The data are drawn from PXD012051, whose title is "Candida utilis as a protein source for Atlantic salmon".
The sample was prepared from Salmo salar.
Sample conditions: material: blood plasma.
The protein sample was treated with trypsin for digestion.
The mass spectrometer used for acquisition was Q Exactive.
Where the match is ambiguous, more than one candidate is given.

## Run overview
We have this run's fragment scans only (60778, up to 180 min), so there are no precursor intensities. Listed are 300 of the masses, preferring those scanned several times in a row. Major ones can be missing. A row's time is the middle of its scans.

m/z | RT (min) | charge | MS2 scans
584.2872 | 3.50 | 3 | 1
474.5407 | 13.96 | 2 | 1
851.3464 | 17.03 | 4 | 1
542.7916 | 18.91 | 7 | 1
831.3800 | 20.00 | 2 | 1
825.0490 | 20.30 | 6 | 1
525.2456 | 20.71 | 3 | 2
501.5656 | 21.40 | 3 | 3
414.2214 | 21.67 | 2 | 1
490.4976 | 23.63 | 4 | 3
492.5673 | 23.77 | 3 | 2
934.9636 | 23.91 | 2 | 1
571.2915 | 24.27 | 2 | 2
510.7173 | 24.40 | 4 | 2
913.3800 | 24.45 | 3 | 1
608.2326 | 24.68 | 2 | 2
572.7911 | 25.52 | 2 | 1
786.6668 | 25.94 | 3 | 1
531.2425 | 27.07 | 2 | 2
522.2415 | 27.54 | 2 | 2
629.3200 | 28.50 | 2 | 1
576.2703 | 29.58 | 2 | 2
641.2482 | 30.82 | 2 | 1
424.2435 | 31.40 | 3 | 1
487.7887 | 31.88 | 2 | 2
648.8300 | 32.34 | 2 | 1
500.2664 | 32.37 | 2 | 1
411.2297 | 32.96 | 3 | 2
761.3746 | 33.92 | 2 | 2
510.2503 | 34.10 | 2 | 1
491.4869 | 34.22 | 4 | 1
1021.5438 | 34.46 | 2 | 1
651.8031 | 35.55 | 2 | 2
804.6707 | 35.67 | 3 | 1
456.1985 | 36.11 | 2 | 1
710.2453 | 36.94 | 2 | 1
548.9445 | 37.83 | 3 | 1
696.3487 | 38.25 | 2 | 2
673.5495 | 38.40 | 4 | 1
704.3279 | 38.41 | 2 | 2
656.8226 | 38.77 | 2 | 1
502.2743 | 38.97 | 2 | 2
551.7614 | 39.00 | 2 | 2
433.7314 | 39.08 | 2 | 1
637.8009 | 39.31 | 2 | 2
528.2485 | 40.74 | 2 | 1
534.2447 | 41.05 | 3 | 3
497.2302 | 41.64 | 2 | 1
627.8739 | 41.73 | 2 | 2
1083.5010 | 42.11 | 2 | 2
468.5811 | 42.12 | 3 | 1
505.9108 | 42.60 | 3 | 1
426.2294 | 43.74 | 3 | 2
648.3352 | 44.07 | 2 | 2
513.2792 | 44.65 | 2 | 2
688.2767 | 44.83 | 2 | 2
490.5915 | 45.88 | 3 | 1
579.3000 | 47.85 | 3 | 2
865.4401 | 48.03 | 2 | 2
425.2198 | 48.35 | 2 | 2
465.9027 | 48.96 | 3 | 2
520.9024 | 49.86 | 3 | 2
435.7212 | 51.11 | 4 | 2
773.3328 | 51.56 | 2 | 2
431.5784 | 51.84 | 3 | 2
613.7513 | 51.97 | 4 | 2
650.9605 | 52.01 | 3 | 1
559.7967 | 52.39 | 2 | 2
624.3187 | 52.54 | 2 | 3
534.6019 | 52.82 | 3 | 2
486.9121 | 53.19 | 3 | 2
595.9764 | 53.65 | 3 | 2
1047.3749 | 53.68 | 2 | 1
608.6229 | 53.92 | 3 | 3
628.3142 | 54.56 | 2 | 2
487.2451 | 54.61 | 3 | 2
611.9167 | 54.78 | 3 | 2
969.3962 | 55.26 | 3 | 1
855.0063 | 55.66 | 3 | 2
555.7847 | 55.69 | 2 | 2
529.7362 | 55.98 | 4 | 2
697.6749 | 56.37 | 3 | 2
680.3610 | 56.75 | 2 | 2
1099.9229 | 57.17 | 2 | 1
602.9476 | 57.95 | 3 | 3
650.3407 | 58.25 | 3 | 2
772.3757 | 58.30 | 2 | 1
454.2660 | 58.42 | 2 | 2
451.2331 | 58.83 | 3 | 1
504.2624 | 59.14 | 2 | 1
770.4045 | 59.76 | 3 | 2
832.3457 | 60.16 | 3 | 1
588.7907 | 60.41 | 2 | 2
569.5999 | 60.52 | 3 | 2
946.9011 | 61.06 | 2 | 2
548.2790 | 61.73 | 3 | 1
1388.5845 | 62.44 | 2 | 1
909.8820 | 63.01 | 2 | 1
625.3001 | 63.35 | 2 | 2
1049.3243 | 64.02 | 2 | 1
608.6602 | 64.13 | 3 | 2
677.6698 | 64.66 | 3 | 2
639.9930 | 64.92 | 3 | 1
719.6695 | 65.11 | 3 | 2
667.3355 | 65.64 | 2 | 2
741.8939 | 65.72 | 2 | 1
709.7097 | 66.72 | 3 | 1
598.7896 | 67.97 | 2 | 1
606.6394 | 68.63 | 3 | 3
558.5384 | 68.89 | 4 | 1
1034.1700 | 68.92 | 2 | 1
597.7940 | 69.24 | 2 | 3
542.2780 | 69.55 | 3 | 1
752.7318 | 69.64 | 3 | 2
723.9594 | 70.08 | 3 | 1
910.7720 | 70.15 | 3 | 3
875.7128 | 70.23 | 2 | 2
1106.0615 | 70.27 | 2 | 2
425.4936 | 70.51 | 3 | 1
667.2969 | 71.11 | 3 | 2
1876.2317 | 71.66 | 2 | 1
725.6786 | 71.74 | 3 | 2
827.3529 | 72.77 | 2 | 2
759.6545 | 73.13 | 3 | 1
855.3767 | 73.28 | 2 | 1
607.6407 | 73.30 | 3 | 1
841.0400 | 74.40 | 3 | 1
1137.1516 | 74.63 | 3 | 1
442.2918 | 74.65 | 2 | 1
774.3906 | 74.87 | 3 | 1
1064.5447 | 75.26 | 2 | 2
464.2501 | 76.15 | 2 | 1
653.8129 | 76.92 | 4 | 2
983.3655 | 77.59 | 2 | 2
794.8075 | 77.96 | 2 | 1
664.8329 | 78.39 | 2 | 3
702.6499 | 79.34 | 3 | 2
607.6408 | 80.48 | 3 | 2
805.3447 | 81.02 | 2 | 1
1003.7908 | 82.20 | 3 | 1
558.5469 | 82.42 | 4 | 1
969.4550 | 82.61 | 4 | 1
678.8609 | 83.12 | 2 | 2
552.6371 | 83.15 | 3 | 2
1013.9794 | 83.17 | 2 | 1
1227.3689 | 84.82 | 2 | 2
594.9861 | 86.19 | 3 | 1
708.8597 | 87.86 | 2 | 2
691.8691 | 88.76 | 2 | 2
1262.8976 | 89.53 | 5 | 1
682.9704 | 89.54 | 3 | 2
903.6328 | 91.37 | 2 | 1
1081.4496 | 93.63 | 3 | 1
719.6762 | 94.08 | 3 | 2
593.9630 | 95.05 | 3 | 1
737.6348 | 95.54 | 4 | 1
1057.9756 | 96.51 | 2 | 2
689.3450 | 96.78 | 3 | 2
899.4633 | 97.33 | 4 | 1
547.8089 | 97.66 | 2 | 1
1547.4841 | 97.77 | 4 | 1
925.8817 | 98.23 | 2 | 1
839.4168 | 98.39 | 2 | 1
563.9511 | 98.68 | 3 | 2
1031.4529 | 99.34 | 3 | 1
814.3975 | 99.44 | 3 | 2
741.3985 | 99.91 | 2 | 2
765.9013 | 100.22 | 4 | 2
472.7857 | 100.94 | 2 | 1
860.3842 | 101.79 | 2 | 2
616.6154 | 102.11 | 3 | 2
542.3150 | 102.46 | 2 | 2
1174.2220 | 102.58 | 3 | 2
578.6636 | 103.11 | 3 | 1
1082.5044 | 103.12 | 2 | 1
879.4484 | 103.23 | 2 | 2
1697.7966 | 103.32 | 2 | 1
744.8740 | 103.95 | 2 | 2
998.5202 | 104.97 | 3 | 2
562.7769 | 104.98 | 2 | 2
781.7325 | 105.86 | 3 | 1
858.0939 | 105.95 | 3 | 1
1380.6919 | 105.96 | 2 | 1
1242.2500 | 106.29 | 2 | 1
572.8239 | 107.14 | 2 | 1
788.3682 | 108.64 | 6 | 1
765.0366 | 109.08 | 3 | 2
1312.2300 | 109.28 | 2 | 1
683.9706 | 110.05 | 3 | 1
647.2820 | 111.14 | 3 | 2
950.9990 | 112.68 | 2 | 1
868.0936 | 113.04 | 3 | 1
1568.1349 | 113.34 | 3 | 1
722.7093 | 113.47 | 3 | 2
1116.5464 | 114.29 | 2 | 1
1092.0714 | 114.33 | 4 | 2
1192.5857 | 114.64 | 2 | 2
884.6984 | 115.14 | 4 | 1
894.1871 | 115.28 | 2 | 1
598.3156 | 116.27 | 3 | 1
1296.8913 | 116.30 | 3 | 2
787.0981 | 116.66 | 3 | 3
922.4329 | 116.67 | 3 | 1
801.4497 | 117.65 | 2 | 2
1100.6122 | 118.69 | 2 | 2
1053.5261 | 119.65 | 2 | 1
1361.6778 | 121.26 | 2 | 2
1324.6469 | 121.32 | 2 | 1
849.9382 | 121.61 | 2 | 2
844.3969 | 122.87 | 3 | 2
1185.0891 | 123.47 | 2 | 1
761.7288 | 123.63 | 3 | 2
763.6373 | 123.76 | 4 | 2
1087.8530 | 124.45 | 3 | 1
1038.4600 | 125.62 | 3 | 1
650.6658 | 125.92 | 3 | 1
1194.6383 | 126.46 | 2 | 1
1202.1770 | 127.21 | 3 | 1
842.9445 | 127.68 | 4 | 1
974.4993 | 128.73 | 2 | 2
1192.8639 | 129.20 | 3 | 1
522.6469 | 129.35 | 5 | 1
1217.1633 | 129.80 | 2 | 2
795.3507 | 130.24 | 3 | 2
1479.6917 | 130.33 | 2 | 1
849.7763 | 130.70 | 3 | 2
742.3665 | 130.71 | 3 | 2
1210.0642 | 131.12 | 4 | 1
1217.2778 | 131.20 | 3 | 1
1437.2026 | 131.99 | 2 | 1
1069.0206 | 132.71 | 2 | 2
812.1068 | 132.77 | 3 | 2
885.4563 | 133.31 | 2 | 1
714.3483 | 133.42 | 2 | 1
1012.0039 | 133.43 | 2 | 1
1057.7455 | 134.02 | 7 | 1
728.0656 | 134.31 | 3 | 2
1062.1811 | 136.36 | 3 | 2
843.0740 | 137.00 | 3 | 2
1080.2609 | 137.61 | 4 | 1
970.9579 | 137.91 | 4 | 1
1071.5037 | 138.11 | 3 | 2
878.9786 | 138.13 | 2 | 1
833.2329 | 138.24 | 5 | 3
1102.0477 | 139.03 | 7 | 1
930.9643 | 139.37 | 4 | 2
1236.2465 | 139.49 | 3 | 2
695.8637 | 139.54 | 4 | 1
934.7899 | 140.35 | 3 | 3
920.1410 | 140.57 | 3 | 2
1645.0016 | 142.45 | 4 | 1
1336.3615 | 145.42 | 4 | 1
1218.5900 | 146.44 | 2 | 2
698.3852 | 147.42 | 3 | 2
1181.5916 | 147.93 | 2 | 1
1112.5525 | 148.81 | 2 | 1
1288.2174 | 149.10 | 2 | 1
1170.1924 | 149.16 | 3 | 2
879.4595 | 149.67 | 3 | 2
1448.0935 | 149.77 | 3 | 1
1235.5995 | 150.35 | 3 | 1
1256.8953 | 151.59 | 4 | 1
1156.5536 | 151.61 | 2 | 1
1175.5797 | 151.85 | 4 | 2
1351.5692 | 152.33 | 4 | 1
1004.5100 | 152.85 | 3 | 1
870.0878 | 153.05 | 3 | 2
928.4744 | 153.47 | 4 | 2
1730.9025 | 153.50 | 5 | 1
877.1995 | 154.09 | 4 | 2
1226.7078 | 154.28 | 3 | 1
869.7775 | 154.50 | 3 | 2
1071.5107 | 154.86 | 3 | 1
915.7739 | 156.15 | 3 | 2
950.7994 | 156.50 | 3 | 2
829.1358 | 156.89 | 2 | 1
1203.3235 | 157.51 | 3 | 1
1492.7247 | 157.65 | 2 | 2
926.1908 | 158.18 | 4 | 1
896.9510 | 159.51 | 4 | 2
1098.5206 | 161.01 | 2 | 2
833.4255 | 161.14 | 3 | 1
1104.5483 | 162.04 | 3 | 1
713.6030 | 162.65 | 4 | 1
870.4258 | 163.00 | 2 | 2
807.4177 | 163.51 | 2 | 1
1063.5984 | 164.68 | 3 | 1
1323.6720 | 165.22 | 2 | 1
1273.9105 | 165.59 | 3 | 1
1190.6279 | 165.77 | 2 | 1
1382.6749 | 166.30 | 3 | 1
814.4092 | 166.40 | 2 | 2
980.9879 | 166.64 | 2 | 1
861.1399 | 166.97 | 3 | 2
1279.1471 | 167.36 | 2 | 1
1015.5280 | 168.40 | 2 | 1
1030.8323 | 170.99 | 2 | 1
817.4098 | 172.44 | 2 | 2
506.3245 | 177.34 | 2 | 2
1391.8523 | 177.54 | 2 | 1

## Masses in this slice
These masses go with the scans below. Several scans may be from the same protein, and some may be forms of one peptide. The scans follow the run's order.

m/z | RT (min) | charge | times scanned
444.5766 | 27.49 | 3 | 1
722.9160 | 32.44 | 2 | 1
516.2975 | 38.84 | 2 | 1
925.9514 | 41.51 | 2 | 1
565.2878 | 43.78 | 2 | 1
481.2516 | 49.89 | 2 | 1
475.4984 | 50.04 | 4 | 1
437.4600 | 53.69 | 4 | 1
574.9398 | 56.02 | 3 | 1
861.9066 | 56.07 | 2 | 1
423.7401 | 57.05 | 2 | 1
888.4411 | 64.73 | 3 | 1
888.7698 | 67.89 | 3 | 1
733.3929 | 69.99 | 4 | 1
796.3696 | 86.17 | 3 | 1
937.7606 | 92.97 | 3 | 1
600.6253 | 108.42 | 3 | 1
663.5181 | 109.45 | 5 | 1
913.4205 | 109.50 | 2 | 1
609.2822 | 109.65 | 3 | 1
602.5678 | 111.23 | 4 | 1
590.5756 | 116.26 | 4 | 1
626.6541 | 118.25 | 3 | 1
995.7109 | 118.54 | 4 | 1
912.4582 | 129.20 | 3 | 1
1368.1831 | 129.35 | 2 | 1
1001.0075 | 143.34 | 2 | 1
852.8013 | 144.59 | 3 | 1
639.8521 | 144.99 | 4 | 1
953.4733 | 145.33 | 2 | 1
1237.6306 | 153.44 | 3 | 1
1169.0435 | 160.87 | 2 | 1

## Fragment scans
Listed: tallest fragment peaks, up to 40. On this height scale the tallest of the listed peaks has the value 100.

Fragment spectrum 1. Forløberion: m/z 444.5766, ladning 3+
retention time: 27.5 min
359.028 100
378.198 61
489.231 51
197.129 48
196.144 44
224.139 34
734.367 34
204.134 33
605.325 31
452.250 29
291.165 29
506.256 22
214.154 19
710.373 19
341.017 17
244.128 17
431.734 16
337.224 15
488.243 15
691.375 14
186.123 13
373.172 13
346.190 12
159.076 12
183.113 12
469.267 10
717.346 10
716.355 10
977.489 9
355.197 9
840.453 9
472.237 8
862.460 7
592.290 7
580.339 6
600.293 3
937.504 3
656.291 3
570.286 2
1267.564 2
Peaks accounted for: 204.134 y2, 291.165 y3, 378.198 y4, 506.256 y5, 605.325 y6, 734.367 y7, 862.460 y8, 431.734 y8 2+, 977.489 y9, 186.123 y2-H2O, 488.243 y5-H2O, 489.231 y5-NH3, 716.355 y7-H2O, 717.346 y7-NH3, 224.139 b2-H2O, 337.224 b3-H2O, 452.250 b4-H2O, 580.339 b5-H2O, 710.373 b6-NH3, 355.197 b6-H2O 2+, 937.504 b8-NH3, 214.154 a2, 244.128 internal DK, 373.172 internal DKE, 472.237 internal DKEV
Proposed peptide: QLLDKEVQSSGK [near certain]
From: Inter-alpha-trypsin inhibitor heavy chain H3 isoform X1 (LOC106583443, A0A1S3P657)

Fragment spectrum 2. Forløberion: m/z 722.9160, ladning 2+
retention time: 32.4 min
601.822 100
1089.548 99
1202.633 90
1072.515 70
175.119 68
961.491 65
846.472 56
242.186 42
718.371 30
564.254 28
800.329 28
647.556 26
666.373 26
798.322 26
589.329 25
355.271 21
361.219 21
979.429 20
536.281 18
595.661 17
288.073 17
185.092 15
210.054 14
Peaks accounted for: 175.119 y1, 361.219 y3, 589.329 y5, 718.371 y6, 846.472 y7, 961.491 y8, 1089.548 y9, 1202.633 y10, 601.822 y10 2+, 242.186 b2, 355.271 b3, 1072.515 y9-NH3, 536.281 y9-H2O 2+
Proposed peptide: LKIQDKEVEVSR at M+1 [near certain]
From: Inter-alpha-trypsin inhibitor heavy chain H3 isoform X1 (LOC106583443, A0A1S3P657)

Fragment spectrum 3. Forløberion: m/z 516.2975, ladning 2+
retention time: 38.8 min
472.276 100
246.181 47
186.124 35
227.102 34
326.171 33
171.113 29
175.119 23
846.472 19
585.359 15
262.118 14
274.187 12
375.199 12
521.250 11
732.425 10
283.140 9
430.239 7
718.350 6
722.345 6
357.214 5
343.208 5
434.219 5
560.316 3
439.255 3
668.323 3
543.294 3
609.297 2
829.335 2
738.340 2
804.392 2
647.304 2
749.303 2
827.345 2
Peaks accounted for: 246.181 y2, 472.276 y4, 585.359 y5, 732.425 y6, 846.472 y7, 186.124 b2, 560.316 b5, 357.214 y3-H2O, 283.140 b3-NH3, 543.294 b5-NH3, 227.102 internal PE, 262.118 internal NF, 326.171 internal PEV, 439.255 internal IPEV
Proposed peptide: GKNFIPEVK [near certain]
From: Prothrombin (LOC106561958, A0A1S3KUC3)

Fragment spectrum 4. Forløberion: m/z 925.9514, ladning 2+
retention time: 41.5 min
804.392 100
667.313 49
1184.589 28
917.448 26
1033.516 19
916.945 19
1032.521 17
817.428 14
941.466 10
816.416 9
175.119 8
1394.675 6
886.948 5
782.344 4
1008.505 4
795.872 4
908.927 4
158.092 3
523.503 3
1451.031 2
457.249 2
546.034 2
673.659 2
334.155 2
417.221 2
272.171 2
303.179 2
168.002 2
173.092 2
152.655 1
Peaks accounted for: 175.119 y1, 417.221 y4, 667.313 y6, 782.344 y7, 1008.505 y9, 1394.675 y12, 804.392 y14 2+, 457.249 b4, 1184.589 b10, 158.092 y1-NH3, 795.872 y14-NH3 2+, 916.945 p-H2O 2+, 917.448 p-NH3 2+
Proposed peptide: KDGREQELIDSYQGGR [very likely]
From: Prothrombin (LOC106561958, A0A1S3KUC3)

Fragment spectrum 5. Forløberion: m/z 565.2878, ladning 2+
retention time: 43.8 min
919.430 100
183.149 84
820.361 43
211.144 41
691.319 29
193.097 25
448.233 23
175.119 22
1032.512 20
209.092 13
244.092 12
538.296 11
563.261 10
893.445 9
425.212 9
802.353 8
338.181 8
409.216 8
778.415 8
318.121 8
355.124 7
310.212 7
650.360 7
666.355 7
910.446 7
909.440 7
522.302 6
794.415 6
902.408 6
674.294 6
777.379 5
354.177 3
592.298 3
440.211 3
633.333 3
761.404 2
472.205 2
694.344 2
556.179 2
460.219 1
Peaks accounted for: 175.119 y1, 448.233 y3, 563.261 y4, 691.319 y5, 820.361 y6, 919.430 y7, 460.219 y7 2+, 1032.512 y8, 211.144 b2, 310.212 b3, 318.121 y2-NH3, 674.294 y5-NH3, 802.353 y6-H2O, 902.408 y7-NH3, 183.149 a2, 244.092 internal QD, 472.205 internal VEQD
Proposed peptide: PIVEQDIC(cam)R [near certain]
From: Prothrombin (LOC106561958, A0A1S3KUC3)

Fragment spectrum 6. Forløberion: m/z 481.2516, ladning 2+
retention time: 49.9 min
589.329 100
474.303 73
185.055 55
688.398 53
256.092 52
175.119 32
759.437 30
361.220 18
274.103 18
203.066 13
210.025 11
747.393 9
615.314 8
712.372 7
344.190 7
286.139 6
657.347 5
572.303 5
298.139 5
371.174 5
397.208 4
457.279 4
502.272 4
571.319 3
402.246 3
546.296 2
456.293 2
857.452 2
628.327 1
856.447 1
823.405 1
Peaks accounted for: 175.119 y1, 361.220 y3, 474.303 y4, 589.329 y5, 688.398 y6, 759.437 y7, 203.066 b2, 274.103 b3, 344.190 y3-NH3, 456.293 y4-H2O, 457.279 y4-NH3, 571.319 y5-H2O, 572.303 y5-NH3, 185.055 b2-H2O, 256.092 b3-H2O, 286.139 internal AVD
Proposed peptide: DSAVDLSVR [near certain]
From: Inter-alpha-trypsin inhibitor heavy chain H3 isoform X1 (LOC106583443, A0A1S3P657)

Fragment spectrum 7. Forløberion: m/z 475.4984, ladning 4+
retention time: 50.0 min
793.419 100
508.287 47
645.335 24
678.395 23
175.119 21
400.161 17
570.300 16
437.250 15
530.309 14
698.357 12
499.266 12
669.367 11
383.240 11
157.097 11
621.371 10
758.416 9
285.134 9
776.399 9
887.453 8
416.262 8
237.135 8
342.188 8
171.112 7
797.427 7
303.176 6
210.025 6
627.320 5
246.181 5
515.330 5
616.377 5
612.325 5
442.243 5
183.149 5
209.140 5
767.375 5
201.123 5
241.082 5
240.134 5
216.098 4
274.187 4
Peaks accounted for: 246.181 y2, 383.240 y3, 530.309 y4, 645.335 y5, 758.416 y6, 887.453 y7, 171.112 b2, 669.367 b6, 797.427 b7, 627.320 y5-H2O, 342.188 internal ANR, 400.161 internal DFH
Proposed peptide: VANRIDQSQEIDFHVK [near certain]
From: Inter-alpha-trypsin inhibitor heavy chain H3 isoform X1 (LOC106583443, A0A1S3P657)

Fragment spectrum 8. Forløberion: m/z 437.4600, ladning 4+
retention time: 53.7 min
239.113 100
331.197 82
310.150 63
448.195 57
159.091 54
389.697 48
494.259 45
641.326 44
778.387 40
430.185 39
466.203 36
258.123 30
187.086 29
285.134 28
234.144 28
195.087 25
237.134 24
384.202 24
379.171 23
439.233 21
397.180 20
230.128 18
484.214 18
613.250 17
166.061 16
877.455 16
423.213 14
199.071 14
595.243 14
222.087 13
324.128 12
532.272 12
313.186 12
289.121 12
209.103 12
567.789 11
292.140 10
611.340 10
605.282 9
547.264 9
Peaks accounted for: 234.144 y2, 331.197 y3, 494.259 y4, 641.326 y5, 778.387 y6, 389.697 y6 2+, 877.455 y7, 439.233 y7 2+, 532.272 y8 2+, 567.789 y9 2+, 239.113 b2, 310.150 b3, 397.180 b4, 484.214 b5, 313.186 y3-H2O, 292.140 b3-H2O, 379.171 b4-H2O, 466.203 b5-H2O, 595.243 b6-H2O, 209.103 internal HA, 230.128 internal AW-CO, 237.134 internal VH, 258.123 internal AW, 285.134 internal HF, 384.202 internal VHF, 423.213 internal WVH, 448.195 internal HFY, 547.264 internal VHFY, 159.091 imm(W)
Proposed peptide: THASSEAWVHFYPSK [near certain]
From: Inter-alpha-trypsin inhibitor heavy chain H3 isoform X1 (LOC106583443, A0A1S3P657)

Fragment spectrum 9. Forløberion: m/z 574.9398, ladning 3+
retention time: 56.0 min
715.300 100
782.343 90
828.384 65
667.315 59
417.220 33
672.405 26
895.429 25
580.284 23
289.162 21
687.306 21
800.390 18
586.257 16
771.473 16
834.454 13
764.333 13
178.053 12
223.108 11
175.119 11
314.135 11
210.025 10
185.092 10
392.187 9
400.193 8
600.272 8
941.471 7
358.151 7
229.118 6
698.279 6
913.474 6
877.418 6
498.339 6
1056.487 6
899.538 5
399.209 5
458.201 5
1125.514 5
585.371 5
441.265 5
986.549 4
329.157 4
Relative to scan 4, this peptide measures about 128.09 Da lighter. The peaks in common include scan 4's y1, y4, y6 and y7. Shifted by that mass: that scan's b4 to 329.157 (b3 here), b10 to 1056.487 (b9 here).
Peaks accounted for: 175.119 y1, 289.162 y3, 417.220 y4, 580.284 y5, 667.315 y6, 782.343 y7, 895.429 y8, 329.157 b3, 458.201 b4, 586.257 b5, 715.300 b6, 358.151 b6 2+, 828.384 b7, 941.471 b8, 1056.487 b9, 399.209 y4-H2O, 400.193 y4-NH3, 764.333 y7-H2O, 877.418 y8-H2O, 698.279 b6-NH3, 1125.514 b10-H2O, 687.306 a6, 800.390 a7, 913.474 a8, 229.118 internal ID
Proposed peptide: DGREQELIDSYQGGR [near certain]
From: Prothrombin (LOC106561958, A0A1S3KUC3)

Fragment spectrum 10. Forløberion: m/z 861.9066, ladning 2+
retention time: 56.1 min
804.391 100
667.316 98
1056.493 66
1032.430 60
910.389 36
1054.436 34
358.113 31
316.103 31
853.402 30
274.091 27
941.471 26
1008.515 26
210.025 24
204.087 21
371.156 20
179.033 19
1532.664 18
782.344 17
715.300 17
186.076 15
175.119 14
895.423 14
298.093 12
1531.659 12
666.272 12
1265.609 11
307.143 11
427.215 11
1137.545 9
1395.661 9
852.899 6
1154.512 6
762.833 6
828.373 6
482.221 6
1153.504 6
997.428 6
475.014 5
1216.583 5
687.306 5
Same neutral mass as scan 9, in a different charge state and at about the same time. Shared peaks include that scan's b6, b7, b8, b9, y1, y6, y7 and y8.
Peaks accounted for: 175.119 y1, 667.316 y6, 782.344 y7, 895.423 y8, 1008.515 y9, 1137.545 y10, 1265.609 y11, 804.391 y14 2+, 715.300 b6, 828.373 b7, 941.471 b8, 1056.493 b9, 1531.659 b14-NH3, 687.306 a6, 852.899 p-H2O 2+, 853.402 p-NH3 2+, 1532.664 b14-NH3 isotope
Proposed peptide: DGREQELIDSYQGGR [near certain]
From: Prothrombin (LOC106561958, A0A1S3KUC3)

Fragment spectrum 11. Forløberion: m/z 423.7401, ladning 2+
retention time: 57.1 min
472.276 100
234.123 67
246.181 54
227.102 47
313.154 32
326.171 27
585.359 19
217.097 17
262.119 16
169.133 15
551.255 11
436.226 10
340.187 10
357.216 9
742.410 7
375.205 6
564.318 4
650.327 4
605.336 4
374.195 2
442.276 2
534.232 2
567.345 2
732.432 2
Compared with scan 3, this peptide measures about 185.11 Da lighter. Recurring here: scan 3's y2, y4, y5 and y6. Shifted by that mass: scan 3's b5 to 375.205 (b3 here).
Peaks accounted for: 246.181 y2, 472.276 y4, 585.359 y5, 732.432 y6, 262.119 b2, 375.205 b3, 357.216 y3-H2O, 567.345 y5-H2O, 234.123 a2, 227.102 internal PE, 326.171 internal PEV, 340.187 internal IPE
Proposed peptide: NFIPEVK [near certain]
From: Prothrombin (LOC106561958, A0A1S3KUC3)

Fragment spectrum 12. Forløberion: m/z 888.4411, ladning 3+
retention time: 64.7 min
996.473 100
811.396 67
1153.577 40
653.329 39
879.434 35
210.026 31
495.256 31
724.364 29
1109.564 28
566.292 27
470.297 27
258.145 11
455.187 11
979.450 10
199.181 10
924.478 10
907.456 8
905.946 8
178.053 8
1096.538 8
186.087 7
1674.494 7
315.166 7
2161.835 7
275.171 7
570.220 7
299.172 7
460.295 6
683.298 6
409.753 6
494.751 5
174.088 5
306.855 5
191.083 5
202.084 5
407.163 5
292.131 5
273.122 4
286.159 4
Peaks accounted for: 275.171 y2, 495.256 y4, 566.292 y5, 653.329 y6, 724.364 y7, 811.396 y8, 996.473 y10, 1109.564 y11, 470.297 b4, 924.478 b8, 258.145 y2-NH3, 979.450 y10-NH3, 907.456 b8-NH3, 199.181 a2, 186.087 internal GQ, 273.122 internal GQS, 292.131 internal YQ, 299.172 internal GQL, 455.187 internal PNNE
Proposed peptide: LLKDPNNELSMNGQLGQSASAGYQK [very likely]
From: Inter-alpha-trypsin inhibitor heavy chain H3 isoform X1 (LOC106583443, A0A1S3P657)

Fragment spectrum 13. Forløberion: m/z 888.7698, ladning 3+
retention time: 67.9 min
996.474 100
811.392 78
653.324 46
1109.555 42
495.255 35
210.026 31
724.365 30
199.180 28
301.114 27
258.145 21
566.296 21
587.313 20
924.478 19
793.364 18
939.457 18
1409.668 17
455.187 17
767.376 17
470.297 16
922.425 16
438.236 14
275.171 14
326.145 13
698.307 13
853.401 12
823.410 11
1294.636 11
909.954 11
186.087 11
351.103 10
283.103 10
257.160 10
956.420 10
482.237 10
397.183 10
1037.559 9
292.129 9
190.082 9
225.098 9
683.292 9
Relative to scan 12, this peptide measures about 0.99 Da heavier. The peaks in common include that scan's y2, y4, y5, y6, y7, y8, y10 and y11.
Peaks accounted for: 275.171 y2, 438.236 y3, 495.255 y4, 566.296 y5, 653.324 y6, 724.365 y7, 811.392 y8, 939.457 y9, 996.474 y10, 1109.555 y11, 1294.636 y13, 1409.668 y14, 470.297 b4, 924.478 b8, 1037.559 b9, 257.160 y2-H2O, 258.145 y2-NH3, 922.425 y9-NH3, 199.180 a2, 186.087 internal GQ, 292.129 internal YQ, 301.114 internal N(deam)GQ, 326.145 internal PNN, 455.187 internal PNNE
Proposed peptide: LLKDPNNELSMN(deam)GQLGQSASAGYQK [near certain]
From: Inter-alpha-trypsin inhibitor heavy chain H3 isoform X1 (LOC106583443, A0A1S3P657)

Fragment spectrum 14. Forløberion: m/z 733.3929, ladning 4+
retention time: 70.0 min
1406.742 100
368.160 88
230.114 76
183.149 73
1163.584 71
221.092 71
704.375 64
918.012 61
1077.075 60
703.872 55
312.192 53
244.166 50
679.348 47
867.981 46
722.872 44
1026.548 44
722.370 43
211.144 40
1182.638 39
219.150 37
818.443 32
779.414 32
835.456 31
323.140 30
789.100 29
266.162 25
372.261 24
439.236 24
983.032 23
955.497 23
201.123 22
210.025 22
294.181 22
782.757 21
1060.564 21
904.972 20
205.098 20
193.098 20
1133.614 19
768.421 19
Peaks accounted for: 244.166 y2, 372.261 y3, 1406.742 y13, 703.872 y13 2+, 818.443 y15 2+, 867.981 y16 2+, 983.032 y18 2+, 1026.548 y19 2+, 1077.075 y20 2+, 1133.614 y21 2+, 221.092 b2, 368.160 b3, 193.098 a2, 294.181 internal TPL-H2O, 312.192 internal TPL, 704.375 y13 2+ isotope
Proposed peptide: YGFVTPLTSMVVTKPQGETSQVAHKPK [very likely]
From: Inter-alpha-trypsin inhibitor heavy chain H3 isoform X1 (LOC106583443, A0A1S3P657)

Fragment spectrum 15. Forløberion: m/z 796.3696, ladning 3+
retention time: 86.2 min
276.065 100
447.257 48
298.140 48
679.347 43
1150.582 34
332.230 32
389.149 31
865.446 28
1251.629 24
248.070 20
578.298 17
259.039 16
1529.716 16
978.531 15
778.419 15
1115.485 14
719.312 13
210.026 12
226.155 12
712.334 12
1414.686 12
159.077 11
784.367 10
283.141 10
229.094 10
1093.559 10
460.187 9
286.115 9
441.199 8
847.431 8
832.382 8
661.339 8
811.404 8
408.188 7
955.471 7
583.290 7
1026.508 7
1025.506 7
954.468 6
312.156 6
Peaks accounted for: 332.230 y3, 447.257 y4, 578.298 y5, 679.347 y6, 778.419 y7, 865.446 y8, 978.531 y9, 1093.559 y10, 1150.582 y11, 1251.629 y12, 1414.686 y13, 1529.716 y14, 276.065 b2, 389.149 b3, 460.187 b4, 661.339 y6-H2O, 847.431 y8-H2O, 248.070 a2, 159.077 internal TG, 229.094 internal NN, 286.115 internal NNG
Proposed peptide: DC(cam)LANNGLDYTGDLSVTMN(deam)GKK [near certain]
From: Prothrombin (LOC106561958, A0A1S3KUC3)

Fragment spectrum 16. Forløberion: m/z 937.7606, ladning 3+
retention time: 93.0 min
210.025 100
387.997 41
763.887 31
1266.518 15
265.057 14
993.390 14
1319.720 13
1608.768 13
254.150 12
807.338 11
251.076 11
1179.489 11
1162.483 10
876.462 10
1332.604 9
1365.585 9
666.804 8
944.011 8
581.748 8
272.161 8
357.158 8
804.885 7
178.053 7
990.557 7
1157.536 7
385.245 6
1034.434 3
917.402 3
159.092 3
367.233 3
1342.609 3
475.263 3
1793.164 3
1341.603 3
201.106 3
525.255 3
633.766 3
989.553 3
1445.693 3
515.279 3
Peaks accounted for: 475.263 y4, 807.338 y7, 993.390 y9, 1179.489 y10, 1266.518 y11, 633.766 y11 2+, 1365.585 y12, 1034.434 b8, 1162.483 b9, 581.748 b9 2+, 1332.604 b11, 666.804 b11 2+, 1445.693 b12, 763.887 b13-H2O 2+, 159.092 imm(W)
Proposed peptide: SPDDNRWYQIGIVSWGEGC(cam)DRDGK at M+1 [very likely]
From: Prothrombin (LOC106561958, A0A1S3KUC3)

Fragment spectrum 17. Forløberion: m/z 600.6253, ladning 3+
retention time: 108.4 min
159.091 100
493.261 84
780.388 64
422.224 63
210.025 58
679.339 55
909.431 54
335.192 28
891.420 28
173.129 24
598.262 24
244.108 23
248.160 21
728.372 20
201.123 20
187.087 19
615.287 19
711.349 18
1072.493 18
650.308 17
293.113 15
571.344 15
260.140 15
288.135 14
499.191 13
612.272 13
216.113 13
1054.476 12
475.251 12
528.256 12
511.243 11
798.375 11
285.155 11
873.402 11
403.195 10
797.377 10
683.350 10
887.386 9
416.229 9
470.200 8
Peaks accounted for: 248.160 y2, 335.192 y3, 422.224 y4, 493.261 y5, 679.339 y6, 780.388 y7, 909.431 y8, 1072.493 y9, 650.308 y11 2+, 201.123 b2, 615.287 b6, 728.372 b7, 475.251 y5-H2O, 1054.476 y9-H2O, 598.262 b6-NH3, 711.349 b7-NH3, 173.129 a2, 216.113 internal GW-CO, 244.108 internal GW, 260.140 internal TW-CO, 285.155 internal GNL, 288.135 internal TW, 293.113 internal YE
Proposed peptide: VTGWGNLYETWASSTK [near certain]
From: a variant or close relative of Prothrombin (LOC106561958, A0A1S3KUC3)

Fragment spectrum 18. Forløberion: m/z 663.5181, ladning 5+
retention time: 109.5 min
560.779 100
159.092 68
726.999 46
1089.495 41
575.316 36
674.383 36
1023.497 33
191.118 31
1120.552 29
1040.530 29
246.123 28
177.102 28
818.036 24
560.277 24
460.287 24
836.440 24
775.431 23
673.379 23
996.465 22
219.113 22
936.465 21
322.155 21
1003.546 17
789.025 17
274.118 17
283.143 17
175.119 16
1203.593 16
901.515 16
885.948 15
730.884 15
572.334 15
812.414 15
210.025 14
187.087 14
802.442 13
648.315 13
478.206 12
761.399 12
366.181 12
Peaks accounted for: 175.119 y1, 572.334 y4, 673.379 y5, 836.440 y6, 1040.530 y8, 1203.593 y9, 996.465 y16 2+, 1089.495 y18 2+, 478.206 b3, 648.315 b5, 761.399 b6, 1023.497 y8-NH3, 322.155 a2, 159.092 imm(W), 674.383 y5 isotope
Proposed peptide: WYQIGIVSWGEGC(cam)DRDGKYGFYTHLFR at M+3 [very likely]
From: Prothrombin (LOC106561958, A0A1S3KUC3)

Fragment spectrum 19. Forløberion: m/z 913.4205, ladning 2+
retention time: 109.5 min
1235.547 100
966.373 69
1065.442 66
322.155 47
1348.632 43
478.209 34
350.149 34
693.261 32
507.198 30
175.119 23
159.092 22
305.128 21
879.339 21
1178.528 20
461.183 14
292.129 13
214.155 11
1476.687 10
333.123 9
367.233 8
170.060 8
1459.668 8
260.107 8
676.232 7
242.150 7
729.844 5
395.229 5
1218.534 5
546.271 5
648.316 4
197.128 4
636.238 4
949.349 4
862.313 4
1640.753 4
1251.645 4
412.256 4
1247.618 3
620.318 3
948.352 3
Peaks accounted for: 175.119 y1, 507.198 y4, 636.238 y5, 693.261 y6, 879.339 y7, 966.373 y8, 1065.442 y9, 1178.528 y10, 1235.547 y11, 1348.632 y12, 1476.687 y13, 350.149 b2, 478.209 b3, 648.316 b5, 676.232 y6-NH3, 862.313 y7-NH3, 949.349 y8-NH3, 1459.668 y13-NH3, 729.844 y13-H2O 2+, 461.183 b3-NH3, 322.155 a2, 620.318 a5, 214.155 internal QI-CO, 242.150 internal QI, 292.129 internal YQ, 412.256 internal QIGI, 159.092 imm(W)
Proposed peptide: WYQIGIVSWGEGC(cam)DR [near certain]
From: Prothrombin (LOC106561958, A0A1S3KUC3)

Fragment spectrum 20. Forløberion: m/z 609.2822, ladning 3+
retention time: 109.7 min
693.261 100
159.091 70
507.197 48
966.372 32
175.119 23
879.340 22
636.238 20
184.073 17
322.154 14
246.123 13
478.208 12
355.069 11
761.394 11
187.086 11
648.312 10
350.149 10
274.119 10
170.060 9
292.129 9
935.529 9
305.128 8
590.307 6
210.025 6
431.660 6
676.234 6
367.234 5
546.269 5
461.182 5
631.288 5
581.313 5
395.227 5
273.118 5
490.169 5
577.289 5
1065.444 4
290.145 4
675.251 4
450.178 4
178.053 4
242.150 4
The same neutral mass as scan 19, in a different charge state and at about the same time. Recurring here: that scan's b5, y1, y4, y5, y6, y7, y8 and y9.
Peaks accounted for: 175.119 y1, 290.145 y2, 450.178 y3, 507.197 y4, 636.238 y5, 693.261 y6, 879.340 y7, 966.372 y8, 1065.444 y9, 350.149 b2, 478.208 b3, 648.312 b5, 761.394 b6, 273.118 y2-NH3, 490.169 y4-NH3, 675.251 y6-H2O, 676.234 y6-NH3, 431.660 y7-NH3 2+, 461.182 b3-NH3, 631.288 b5-NH3, 322.154 a2, 242.150 internal QI, 246.123 internal SW-CO, 274.119 internal SW, 292.129 internal YQ, 159.091 imm(W)
Proposed peptide: WYQIGIVSWGEGC(cam)DR [near certain]
From: Prothrombin (LOC106561958, A0A1S3KUC3)

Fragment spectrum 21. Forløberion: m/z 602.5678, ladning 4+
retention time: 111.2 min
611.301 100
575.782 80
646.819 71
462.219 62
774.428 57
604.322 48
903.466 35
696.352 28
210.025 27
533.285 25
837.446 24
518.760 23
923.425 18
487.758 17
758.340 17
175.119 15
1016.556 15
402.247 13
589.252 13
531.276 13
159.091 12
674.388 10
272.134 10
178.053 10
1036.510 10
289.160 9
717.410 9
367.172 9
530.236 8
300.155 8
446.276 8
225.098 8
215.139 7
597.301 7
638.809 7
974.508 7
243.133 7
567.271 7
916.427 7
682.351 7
Peaks accounted for: 175.119 y1, 289.160 y2, 402.247 y3, 533.285 y4, 604.322 y5, 717.410 y6, 774.428 y7, 903.466 y8, 1016.556 y9, 923.425 b9, 462.219 b9 2+, 1036.510 b10, 518.760 b10 2+, 575.782 b11 2+, 611.301 b12 2+, 646.819 b13 2+, 696.352 b14 2+, 272.134 y2-NH3, 567.271 b11-NH3 2+, 215.139 internal LE-CO, 243.133 internal LE, 300.155 internal LEG
Proposed peptide: HIRDGGATDINAAVLEGIAMLNR [near certain]
From: Inter-alpha-trypsin inhibitor heavy chain H3 isoform X1 (LOC106583443, A0A1S3P657)

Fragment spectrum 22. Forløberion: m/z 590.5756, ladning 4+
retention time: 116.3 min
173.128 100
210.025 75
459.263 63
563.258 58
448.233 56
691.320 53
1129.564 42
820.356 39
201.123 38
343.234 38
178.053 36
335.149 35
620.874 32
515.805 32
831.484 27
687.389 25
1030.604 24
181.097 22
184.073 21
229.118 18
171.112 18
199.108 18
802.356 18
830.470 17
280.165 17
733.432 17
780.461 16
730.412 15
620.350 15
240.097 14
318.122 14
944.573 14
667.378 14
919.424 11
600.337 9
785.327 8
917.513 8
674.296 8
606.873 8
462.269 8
Against scan 5, this peptide measures about 1229.71 Da heavier. Recurring here: that scan's y3, y4, y5, y6 and y7.
Peaks accounted for: 335.149 y2, 448.233 y3, 563.258 y4, 691.320 y5, 820.356 y6, 919.424 y7, 1129.564 y9, 201.123 b2, 318.122 y2-NH3, 674.296 y5-NH3, 802.356 y6-H2O, 280.165 b3-H2O, 173.128 a2, 171.112 internal PT-CO, 181.097 internal PT-H2O, 199.108 internal PT, 229.118 internal VE, 667.378 internal PTVLQQ
Proposed peptide: SLPTVLQQIHLPIVEQDIC(cam)R [very likely]
From: Prothrombin (LOC106561958, A0A1S3KUC3)

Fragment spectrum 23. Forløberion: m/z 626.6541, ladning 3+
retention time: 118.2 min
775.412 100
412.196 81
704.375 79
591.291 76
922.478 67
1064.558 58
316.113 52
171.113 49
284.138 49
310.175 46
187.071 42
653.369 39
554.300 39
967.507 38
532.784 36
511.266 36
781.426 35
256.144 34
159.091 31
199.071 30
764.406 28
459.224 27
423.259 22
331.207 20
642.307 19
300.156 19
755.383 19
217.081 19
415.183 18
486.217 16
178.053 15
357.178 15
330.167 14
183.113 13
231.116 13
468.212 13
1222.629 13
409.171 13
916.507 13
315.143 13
Peaks accounted for: 310.175 y2, 423.259 y3, 554.300 y4, 653.369 y5, 781.426 y6, 967.507 y7, 1064.558 y8, 532.784 y8 2+, 1222.629 y10, 171.113 b2, 357.178 b4, 486.217 b5, 764.406 y6-NH3, 468.212 b5-H2O, 300.156 internal IDA, 316.113 internal DAE, 412.196 internal PWQ, 415.183 internal DAEV, 511.266 internal PWQV, 642.307 internal PWQVM, 159.091 imm(W)
Proposed peptide: GIDAEVASAPWQVMLYK [near certain]
From: Prothrombin (LOC106561958, A0A1S3KUC3)

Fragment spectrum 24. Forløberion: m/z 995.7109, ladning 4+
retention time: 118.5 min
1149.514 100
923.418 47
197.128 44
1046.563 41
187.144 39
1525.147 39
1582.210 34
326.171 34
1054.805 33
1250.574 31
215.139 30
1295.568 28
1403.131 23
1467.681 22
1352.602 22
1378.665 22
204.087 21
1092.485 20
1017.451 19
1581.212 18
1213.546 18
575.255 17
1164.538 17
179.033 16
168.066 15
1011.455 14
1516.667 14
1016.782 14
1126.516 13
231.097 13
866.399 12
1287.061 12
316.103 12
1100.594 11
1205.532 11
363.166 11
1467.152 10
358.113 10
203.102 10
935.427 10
Peaks accounted for: 866.399 y6, 923.418 y7, 1149.514 y9, 575.255 y9 2+, 1250.574 y10, 1378.665 y11, 1092.485 y17 2+, 1295.568 y20 2+, 935.427 y22 3+, 1467.152 y23 2+, 1016.782 y24 3+, 1581.212 y25 2+, 215.139 b2, 1205.532 y19-NH3 2+, 1287.061 y20-NH3 2+, 197.128 b2-H2O, 326.171 b3-H2O, 187.144 a2, 203.102 internal TE-CO, 231.097 internal TE, 363.166 internal FNT
Proposed peptide: ITEFNTLLDETLYENYC(cam)RNPDKTPEGPWC(cam)FTR [very likely]
From: a variant or close relative of Prothrombin (LOC106561958, A0A1S3KUC3)

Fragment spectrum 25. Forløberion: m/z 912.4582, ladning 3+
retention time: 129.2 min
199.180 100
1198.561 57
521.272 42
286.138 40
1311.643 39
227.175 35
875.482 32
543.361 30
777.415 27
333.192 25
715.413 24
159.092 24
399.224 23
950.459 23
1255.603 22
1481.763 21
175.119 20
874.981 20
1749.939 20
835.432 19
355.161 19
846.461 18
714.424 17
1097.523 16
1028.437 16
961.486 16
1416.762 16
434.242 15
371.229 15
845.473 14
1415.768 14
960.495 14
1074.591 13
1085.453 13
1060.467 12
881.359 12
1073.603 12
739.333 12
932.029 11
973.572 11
Peaks accounted for: 333.192 y2, 434.242 y3, 521.272 y4, 835.432 y7, 950.459 y8, 1097.523 y9, 1481.763 y13, 227.175 b2, 399.224 b4, 199.180 a2, 371.229 a4, 286.138 internal LGD, 159.092 imm(W)
Proposed peptide: ILGDLVEDDHFGLITFDNTVSTWK [very likely]
From: Inter-alpha-trypsin inhibitor heavy chain H3 isoform X1 (LOC106583443, A0A1S3P657)

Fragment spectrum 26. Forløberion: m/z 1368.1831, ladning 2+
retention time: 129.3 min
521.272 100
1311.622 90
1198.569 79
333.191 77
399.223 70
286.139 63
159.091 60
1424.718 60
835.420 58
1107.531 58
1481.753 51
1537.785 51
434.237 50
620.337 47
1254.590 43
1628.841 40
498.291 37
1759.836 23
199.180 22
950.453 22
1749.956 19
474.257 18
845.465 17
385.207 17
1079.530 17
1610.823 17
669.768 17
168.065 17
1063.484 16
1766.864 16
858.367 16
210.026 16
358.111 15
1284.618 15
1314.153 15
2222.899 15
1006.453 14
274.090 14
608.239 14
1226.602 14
The same neutral mass as scan 25, at another charge and at about the same time. Shared peaks include scan 25's b4, y2, y3, y4, y7, y8 and y13.
Peaks accounted for: 333.191 y2, 434.237 y3, 521.272 y4, 620.337 y5, 835.420 y7, 950.453 y8, 1198.569 y10, 1481.753 y13, 1628.841 y14, 1226.602 y21 2+, 399.223 b4, 1107.531 b10, 1254.590 b11, 1311.622 b12, 1424.718 b13, 1537.785 b14, 1079.530 y9-H2O, 1610.823 y14-H2O, 199.180 a2, 286.139 internal LGD, 385.207 internal GDLV, 159.091 imm(W)
Proposed peptide: ILGDLVEDDHFGLITFDNTVSTWK [near certain]
From: Inter-alpha-trypsin inhibitor heavy chain H3 isoform X1 (LOC106583443, A0A1S3P657)

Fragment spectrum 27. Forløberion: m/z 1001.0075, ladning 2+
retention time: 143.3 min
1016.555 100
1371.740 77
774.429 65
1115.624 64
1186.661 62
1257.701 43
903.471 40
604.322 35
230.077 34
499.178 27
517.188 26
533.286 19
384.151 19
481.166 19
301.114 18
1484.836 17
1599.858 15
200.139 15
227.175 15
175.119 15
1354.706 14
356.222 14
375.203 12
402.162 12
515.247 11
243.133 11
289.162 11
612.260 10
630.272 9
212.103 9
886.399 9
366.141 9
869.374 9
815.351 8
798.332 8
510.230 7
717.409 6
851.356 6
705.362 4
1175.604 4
Against scan 21, the neutral mass is about 406.24 Da lighter. The peaks in common include that scan's y1, y2, y4, y5, y6, y7, y8 and y9. Shifted by that mass: scan 21's b9 to 517.188 (b6 here), b10 to 630.272 (b7 here).
Peaks accounted for: 175.119 y1, 289.162 y2, 533.286 y4, 604.322 y5, 717.409 y6, 774.429 y7, 903.471 y8, 1016.555 y9, 1115.624 y10, 1186.661 y11, 1257.701 y12, 1371.740 y13, 1484.836 y14, 1599.858 y15, 230.077 b3, 301.114 b4, 402.162 b5, 517.188 b6, 630.272 b7, 815.351 b9, 1354.706 y13-NH3, 384.151 b5-H2O, 499.178 b6-H2O, 612.260 b7-H2O, 798.332 b9-NH3, 243.133 internal LE
Proposed peptide: DGGATDINAAVLEGIAMLNR [near certain]
From: Inter-alpha-trypsin inhibitor heavy chain H3 isoform X1 (LOC106583443, A0A1S3P657)

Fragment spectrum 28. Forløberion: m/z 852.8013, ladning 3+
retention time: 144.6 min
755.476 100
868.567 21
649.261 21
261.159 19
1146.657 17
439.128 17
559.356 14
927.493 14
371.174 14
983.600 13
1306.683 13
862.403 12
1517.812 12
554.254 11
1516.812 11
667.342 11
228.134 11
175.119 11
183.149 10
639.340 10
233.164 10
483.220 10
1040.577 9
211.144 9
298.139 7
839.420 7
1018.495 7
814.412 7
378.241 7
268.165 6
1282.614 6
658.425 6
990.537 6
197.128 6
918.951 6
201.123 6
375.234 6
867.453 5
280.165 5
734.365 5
Peaks accounted for: 175.119 y1, 375.234 y3, 559.356 y5, 658.425 y6, 755.476 y7, 378.241 y7 2+, 868.567 y8, 1146.657 y10, 1306.683 y11, 1516.812 y13, 261.159 b2, 927.493 b9, 1040.577 b10, 233.164 a2, 183.149 internal LP-CO, 197.128 internal PV, 201.123 internal LS, 211.144 internal LP, 268.165 internal PVA, 298.139 internal PAE, 371.174 internal PLC(cam), 439.128 internal C(cam)YD, 483.220 internal PAEGQ, 554.254 internal PAEGQA, 649.261 internal PLC(cam)YD, 1517.812 y13 isotope
Proposed peptide: FLLPAEGQALPLC(cam)YDIPVALSLR [near certain]
From: Inter-alpha-trypsin inhibitor heavy chain H3 isoform X1 (LOC106583443, A0A1S3P657)

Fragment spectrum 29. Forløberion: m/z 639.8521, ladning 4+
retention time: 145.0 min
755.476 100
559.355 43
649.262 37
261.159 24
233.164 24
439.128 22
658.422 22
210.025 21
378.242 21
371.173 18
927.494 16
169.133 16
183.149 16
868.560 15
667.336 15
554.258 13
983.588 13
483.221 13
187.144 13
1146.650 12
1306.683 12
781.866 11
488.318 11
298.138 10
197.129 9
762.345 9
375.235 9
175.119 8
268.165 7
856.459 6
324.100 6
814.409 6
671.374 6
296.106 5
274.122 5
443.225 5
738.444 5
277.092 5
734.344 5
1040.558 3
The same neutral mass as scan 28, in a different charge state and at about the same time. Recurring here: scan 28's y3, y5, y6, y7, y7 2+, y8, y10 and y11.
Peaks accounted for: 175.119 y1, 375.235 y3, 488.318 y4, 559.355 y5, 658.422 y6, 755.476 y7, 378.242 y7 2+, 868.560 y8, 983.588 y9, 1146.650 y10, 1306.683 y11, 261.159 b2, 671.374 b6, 856.459 b8, 927.494 b9, 738.444 y7-NH3, 233.164 a2, 169.133 internal PV-CO, 197.129 internal PV, 268.165 internal PVA, 274.122 internal LC(cam), 296.106 internal C(cam)Y-CO, 298.138 internal PAE, 324.100 internal C(cam)Y, 371.173 internal PLC(cam), 439.128 internal C(cam)YD, 483.221 internal PAEGQ, 554.258 internal PAEGQA, 649.262 internal PLC(cam)YD, 762.345 internal PLC(cam)YDI
Proposed peptide: FLLPAEGQALPLC(cam)YDIPVALSLR [near certain]
From: Inter-alpha-trypsin inhibitor heavy chain H3 isoform X1 (LOC106583443, A0A1S3P657)

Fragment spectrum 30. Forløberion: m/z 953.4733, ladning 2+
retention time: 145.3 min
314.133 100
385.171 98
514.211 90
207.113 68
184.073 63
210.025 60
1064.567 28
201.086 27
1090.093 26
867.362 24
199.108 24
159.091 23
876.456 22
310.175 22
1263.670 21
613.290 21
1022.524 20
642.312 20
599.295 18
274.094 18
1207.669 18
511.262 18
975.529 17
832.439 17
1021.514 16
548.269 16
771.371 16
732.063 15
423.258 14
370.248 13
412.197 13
Relative to scan 23, the neutral mass is about 27.99 Da heavier. The peaks in common include scan 23's y2, y3 and y8. Moved by the same mass: that scan's b2 to 199.108, b4 to 385.171, b5 to 514.211.
Peaks accounted for: 310.175 y2, 423.258 y3, 1064.567 y8, 199.108 b2, 314.133 b3, 385.171 b4, 514.211 b5, 613.290 b6, 201.086 internal AE, 412.197 internal PWQ, 511.262 internal PWQV, 159.091 imm(W)
Proposed peptide: (fo)-GIDAEVASAPWQVMLYK [very likely]
From: Prothrombin (LOC106561958, A0A1S3KUC3)

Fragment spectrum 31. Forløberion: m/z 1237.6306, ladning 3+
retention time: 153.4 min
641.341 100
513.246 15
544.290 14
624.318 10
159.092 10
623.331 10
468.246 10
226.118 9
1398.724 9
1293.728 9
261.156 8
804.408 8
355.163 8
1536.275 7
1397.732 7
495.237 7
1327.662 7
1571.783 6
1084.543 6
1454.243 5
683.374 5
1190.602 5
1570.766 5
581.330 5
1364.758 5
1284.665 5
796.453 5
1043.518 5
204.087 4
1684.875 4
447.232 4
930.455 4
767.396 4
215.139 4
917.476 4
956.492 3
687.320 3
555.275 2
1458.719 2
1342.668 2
Peaks accounted for: 261.156 y2, 447.232 y3, 544.290 y4, 641.341 y5, 804.408 y6, 917.476 y7, 1190.602 y9, 1327.662 y10, 1398.724 y11, 1570.766 y13, 683.374 b6, 796.453 b7, 956.492 b8, 1084.543 b10, 1284.665 b12, 1397.732 b13, 1454.243 b26 2+, 624.318 y5-NH3, 215.139 internal LT, 226.118 internal PQ, 355.163 internal PQE, 468.246 internal PQEL, 495.237 internal PPWN, 581.330 internal PQELL, 159.092 imm(W), 1571.783 y13 isotope
Proposed peptide: KSPQELLC(cam)GASLISDEWILTAAHC(cam)ILYPPWNK [near certain]
From: Prothrombin (LOC106561958, A0A1S3KUC3)

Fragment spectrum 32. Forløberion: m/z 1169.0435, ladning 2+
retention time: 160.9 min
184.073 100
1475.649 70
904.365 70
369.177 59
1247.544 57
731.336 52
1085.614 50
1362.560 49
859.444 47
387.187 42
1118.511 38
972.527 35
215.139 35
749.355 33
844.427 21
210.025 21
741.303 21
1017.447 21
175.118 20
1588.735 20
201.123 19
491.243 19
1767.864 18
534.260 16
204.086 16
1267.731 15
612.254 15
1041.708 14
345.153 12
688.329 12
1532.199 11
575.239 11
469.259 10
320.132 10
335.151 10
Peaks accounted for: 175.118 y1, 335.151 y2, 612.254 y4, 741.303 y5, 904.365 y6, 1017.447 y7, 1118.511 y8, 1247.544 y9, 1362.560 y10, 1475.649 y11, 1588.735 y12, 387.187 b3, 534.260 b4, 749.355 b6, 369.177 b3-H2O, 731.336 b6-H2O, 844.427 b7-H2O, 215.139 internal TL
Proposed peptide: (carb)-ITEFNTLLDETLYENYC(cam)R [likely]
From: a variant or close relative of Prothrombin (LOC106561958, A0A1S3KUC3), if the peptide is right

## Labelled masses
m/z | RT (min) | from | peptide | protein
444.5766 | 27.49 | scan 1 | QLLDKEVQSSGK | Inter-alpha-trypsin inhibitor heavy chain H3 isoform X1 (A0A1S3P657)
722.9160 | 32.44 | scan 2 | LKIQDKEVEVSR at M+1 | Inter-alpha-trypsin inhibitor heavy chain H3 isoform X1 (A0A1S3P657)
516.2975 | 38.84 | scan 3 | GKNFIPEVK | Prothrombin (A0A1S3KUC3)
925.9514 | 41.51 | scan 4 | KDGREQELIDSYQGGR | Prothrombin (A0A1S3KUC3)
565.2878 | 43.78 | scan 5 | PIVEQDIC(cam)R | Prothrombin (A0A1S3KUC3)
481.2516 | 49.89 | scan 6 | DSAVDLSVR | Inter-alpha-trypsin inhibitor heavy chain H3 isoform X1 (A0A1S3P657)
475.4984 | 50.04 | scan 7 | VANRIDQSQEIDFHVK | Inter-alpha-trypsin inhibitor heavy chain H3 isoform X1 (A0A1S3P657)
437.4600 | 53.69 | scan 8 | THASSEAWVHFYPSK | Inter-alpha-trypsin inhibitor heavy chain H3 isoform X1 (A0A1S3P657)
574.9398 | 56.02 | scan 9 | DGREQELIDSYQGGR | Prothrombin (A0A1S3KUC3)
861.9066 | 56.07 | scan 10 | DGREQELIDSYQGGR | Prothrombin (A0A1S3KUC3)
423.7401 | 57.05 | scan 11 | NFIPEVK | Prothrombin (A0A1S3KUC3)
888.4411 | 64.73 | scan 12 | LLKDPNNELSMNGQLGQSASAGYQK | Inter-alpha-trypsin inhibitor heavy chain H3 isoform X1 (A0A1S3P657)
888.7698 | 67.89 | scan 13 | LLKDPNNELSMN(deam)GQLGQSASAGYQK | Inter-alpha-trypsin inhibitor heavy chain H3 isoform X1 (A0A1S3P657)
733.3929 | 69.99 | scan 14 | YGFVTPLTSMVVTKPQGETSQVAHKPK | Inter-alpha-trypsin inhibitor heavy chain H3 isoform X1 (A0A1S3P657)
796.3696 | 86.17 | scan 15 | DC(cam)LANNGLDYTGDLSVTMN(deam)GKK | Prothrombin (A0A1S3KUC3)
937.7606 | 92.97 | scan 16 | SPDDNRWYQIGIVSWGEGC(cam)DRDGK at M+1 | Prothrombin (A0A1S3KUC3)
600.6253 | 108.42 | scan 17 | VTGWGNLYETWASSTK | a variant or close relative of Prothrombin (A0A1S3KUC3)
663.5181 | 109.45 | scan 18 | WYQIGIVSWGEGC(cam)DRDGKYGFYTHLFR at M+3 | Prothrombin (A0A1S3KUC3)
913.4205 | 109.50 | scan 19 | WYQIGIVSWGEGC(cam)DR | Prothrombin (A0A1S3KUC3)
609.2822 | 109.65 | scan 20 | WYQIGIVSWGEGC(cam)DR | Prothrombin (A0A1S3KUC3)
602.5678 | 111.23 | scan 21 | HIRDGGATDINAAVLEGIAMLNR | Inter-alpha-trypsin inhibitor heavy chain H3 isoform X1 (A0A1S3P657)
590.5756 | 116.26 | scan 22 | SLPTVLQQIHLPIVEQDIC(cam)R | Prothrombin (A0A1S3KUC3)
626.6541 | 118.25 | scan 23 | GIDAEVASAPWQVMLYK | Prothrombin (A0A1S3KUC3)
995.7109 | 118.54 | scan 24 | ITEFNTLLDETLYENYC(cam)RNPDKTPEGPWC(cam)FTR | a variant or close relative of Prothrombin (A0A1S3KUC3)
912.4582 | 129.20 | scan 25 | ILGDLVEDDHFGLITFDNTVSTWK | Inter-alpha-trypsin inhibitor heavy chain H3 isoform X1 (A0A1S3P657)
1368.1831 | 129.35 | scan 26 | ILGDLVEDDHFGLITFDNTVSTWK | Inter-alpha-trypsin inhibitor heavy chain H3 isoform X1 (A0A1S3P657)
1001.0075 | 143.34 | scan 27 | DGGATDINAAVLEGIAMLNR | Inter-alpha-trypsin inhibitor heavy chain H3 isoform X1 (A0A1S3P657)
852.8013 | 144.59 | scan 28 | FLLPAEGQALPLC(cam)YDIPVALSLR | Inter-alpha-trypsin inhibitor heavy chain H3 isoform X1 (A0A1S3P657)
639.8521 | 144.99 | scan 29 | FLLPAEGQALPLC(cam)YDIPVALSLR | Inter-alpha-trypsin inhibitor heavy chain H3 isoform X1 (A0A1S3P657)
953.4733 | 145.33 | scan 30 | (fo)-GIDAEVASAPWQVMLYK | Prothrombin (A0A1S3KUC3)
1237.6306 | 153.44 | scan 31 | KSPQELLC(cam)GASLISDEWILTAAHC(cam)ILYPPWNK | Prothrombin (A0A1S3KUC3)
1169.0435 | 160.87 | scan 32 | (carb)-ITEFNTLLDETLYENYC(cam)R (uncertain) | a variant or close relative of Prothrombin (A0A1S3KUC3), if the peptide is right

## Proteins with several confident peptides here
- Scans 1, 2, 6, 7, 8, 12, 13, 14, 21, 25, 26, 27, 28 and 29: 11 peptides of Inter-alpha-trypsin inhibitor heavy chain H3 isoform X1 (LOC106583443, A0A1S3P657). These scans cover residues 54-69, 202-216, 297-320, 340-362, 539-550, 566-592, 727-774 and 881-901 of its 929 residues.
- Scans 3, 4, 5, 9, 10, 11, 15, 16, 17, 18, 19, 20, 22, 23, 24, 30 and 31: 14 peptides of Prothrombin (LOC106561958, A0A1S3KUC3) or of its close relatives. Scan 32 may belong here too.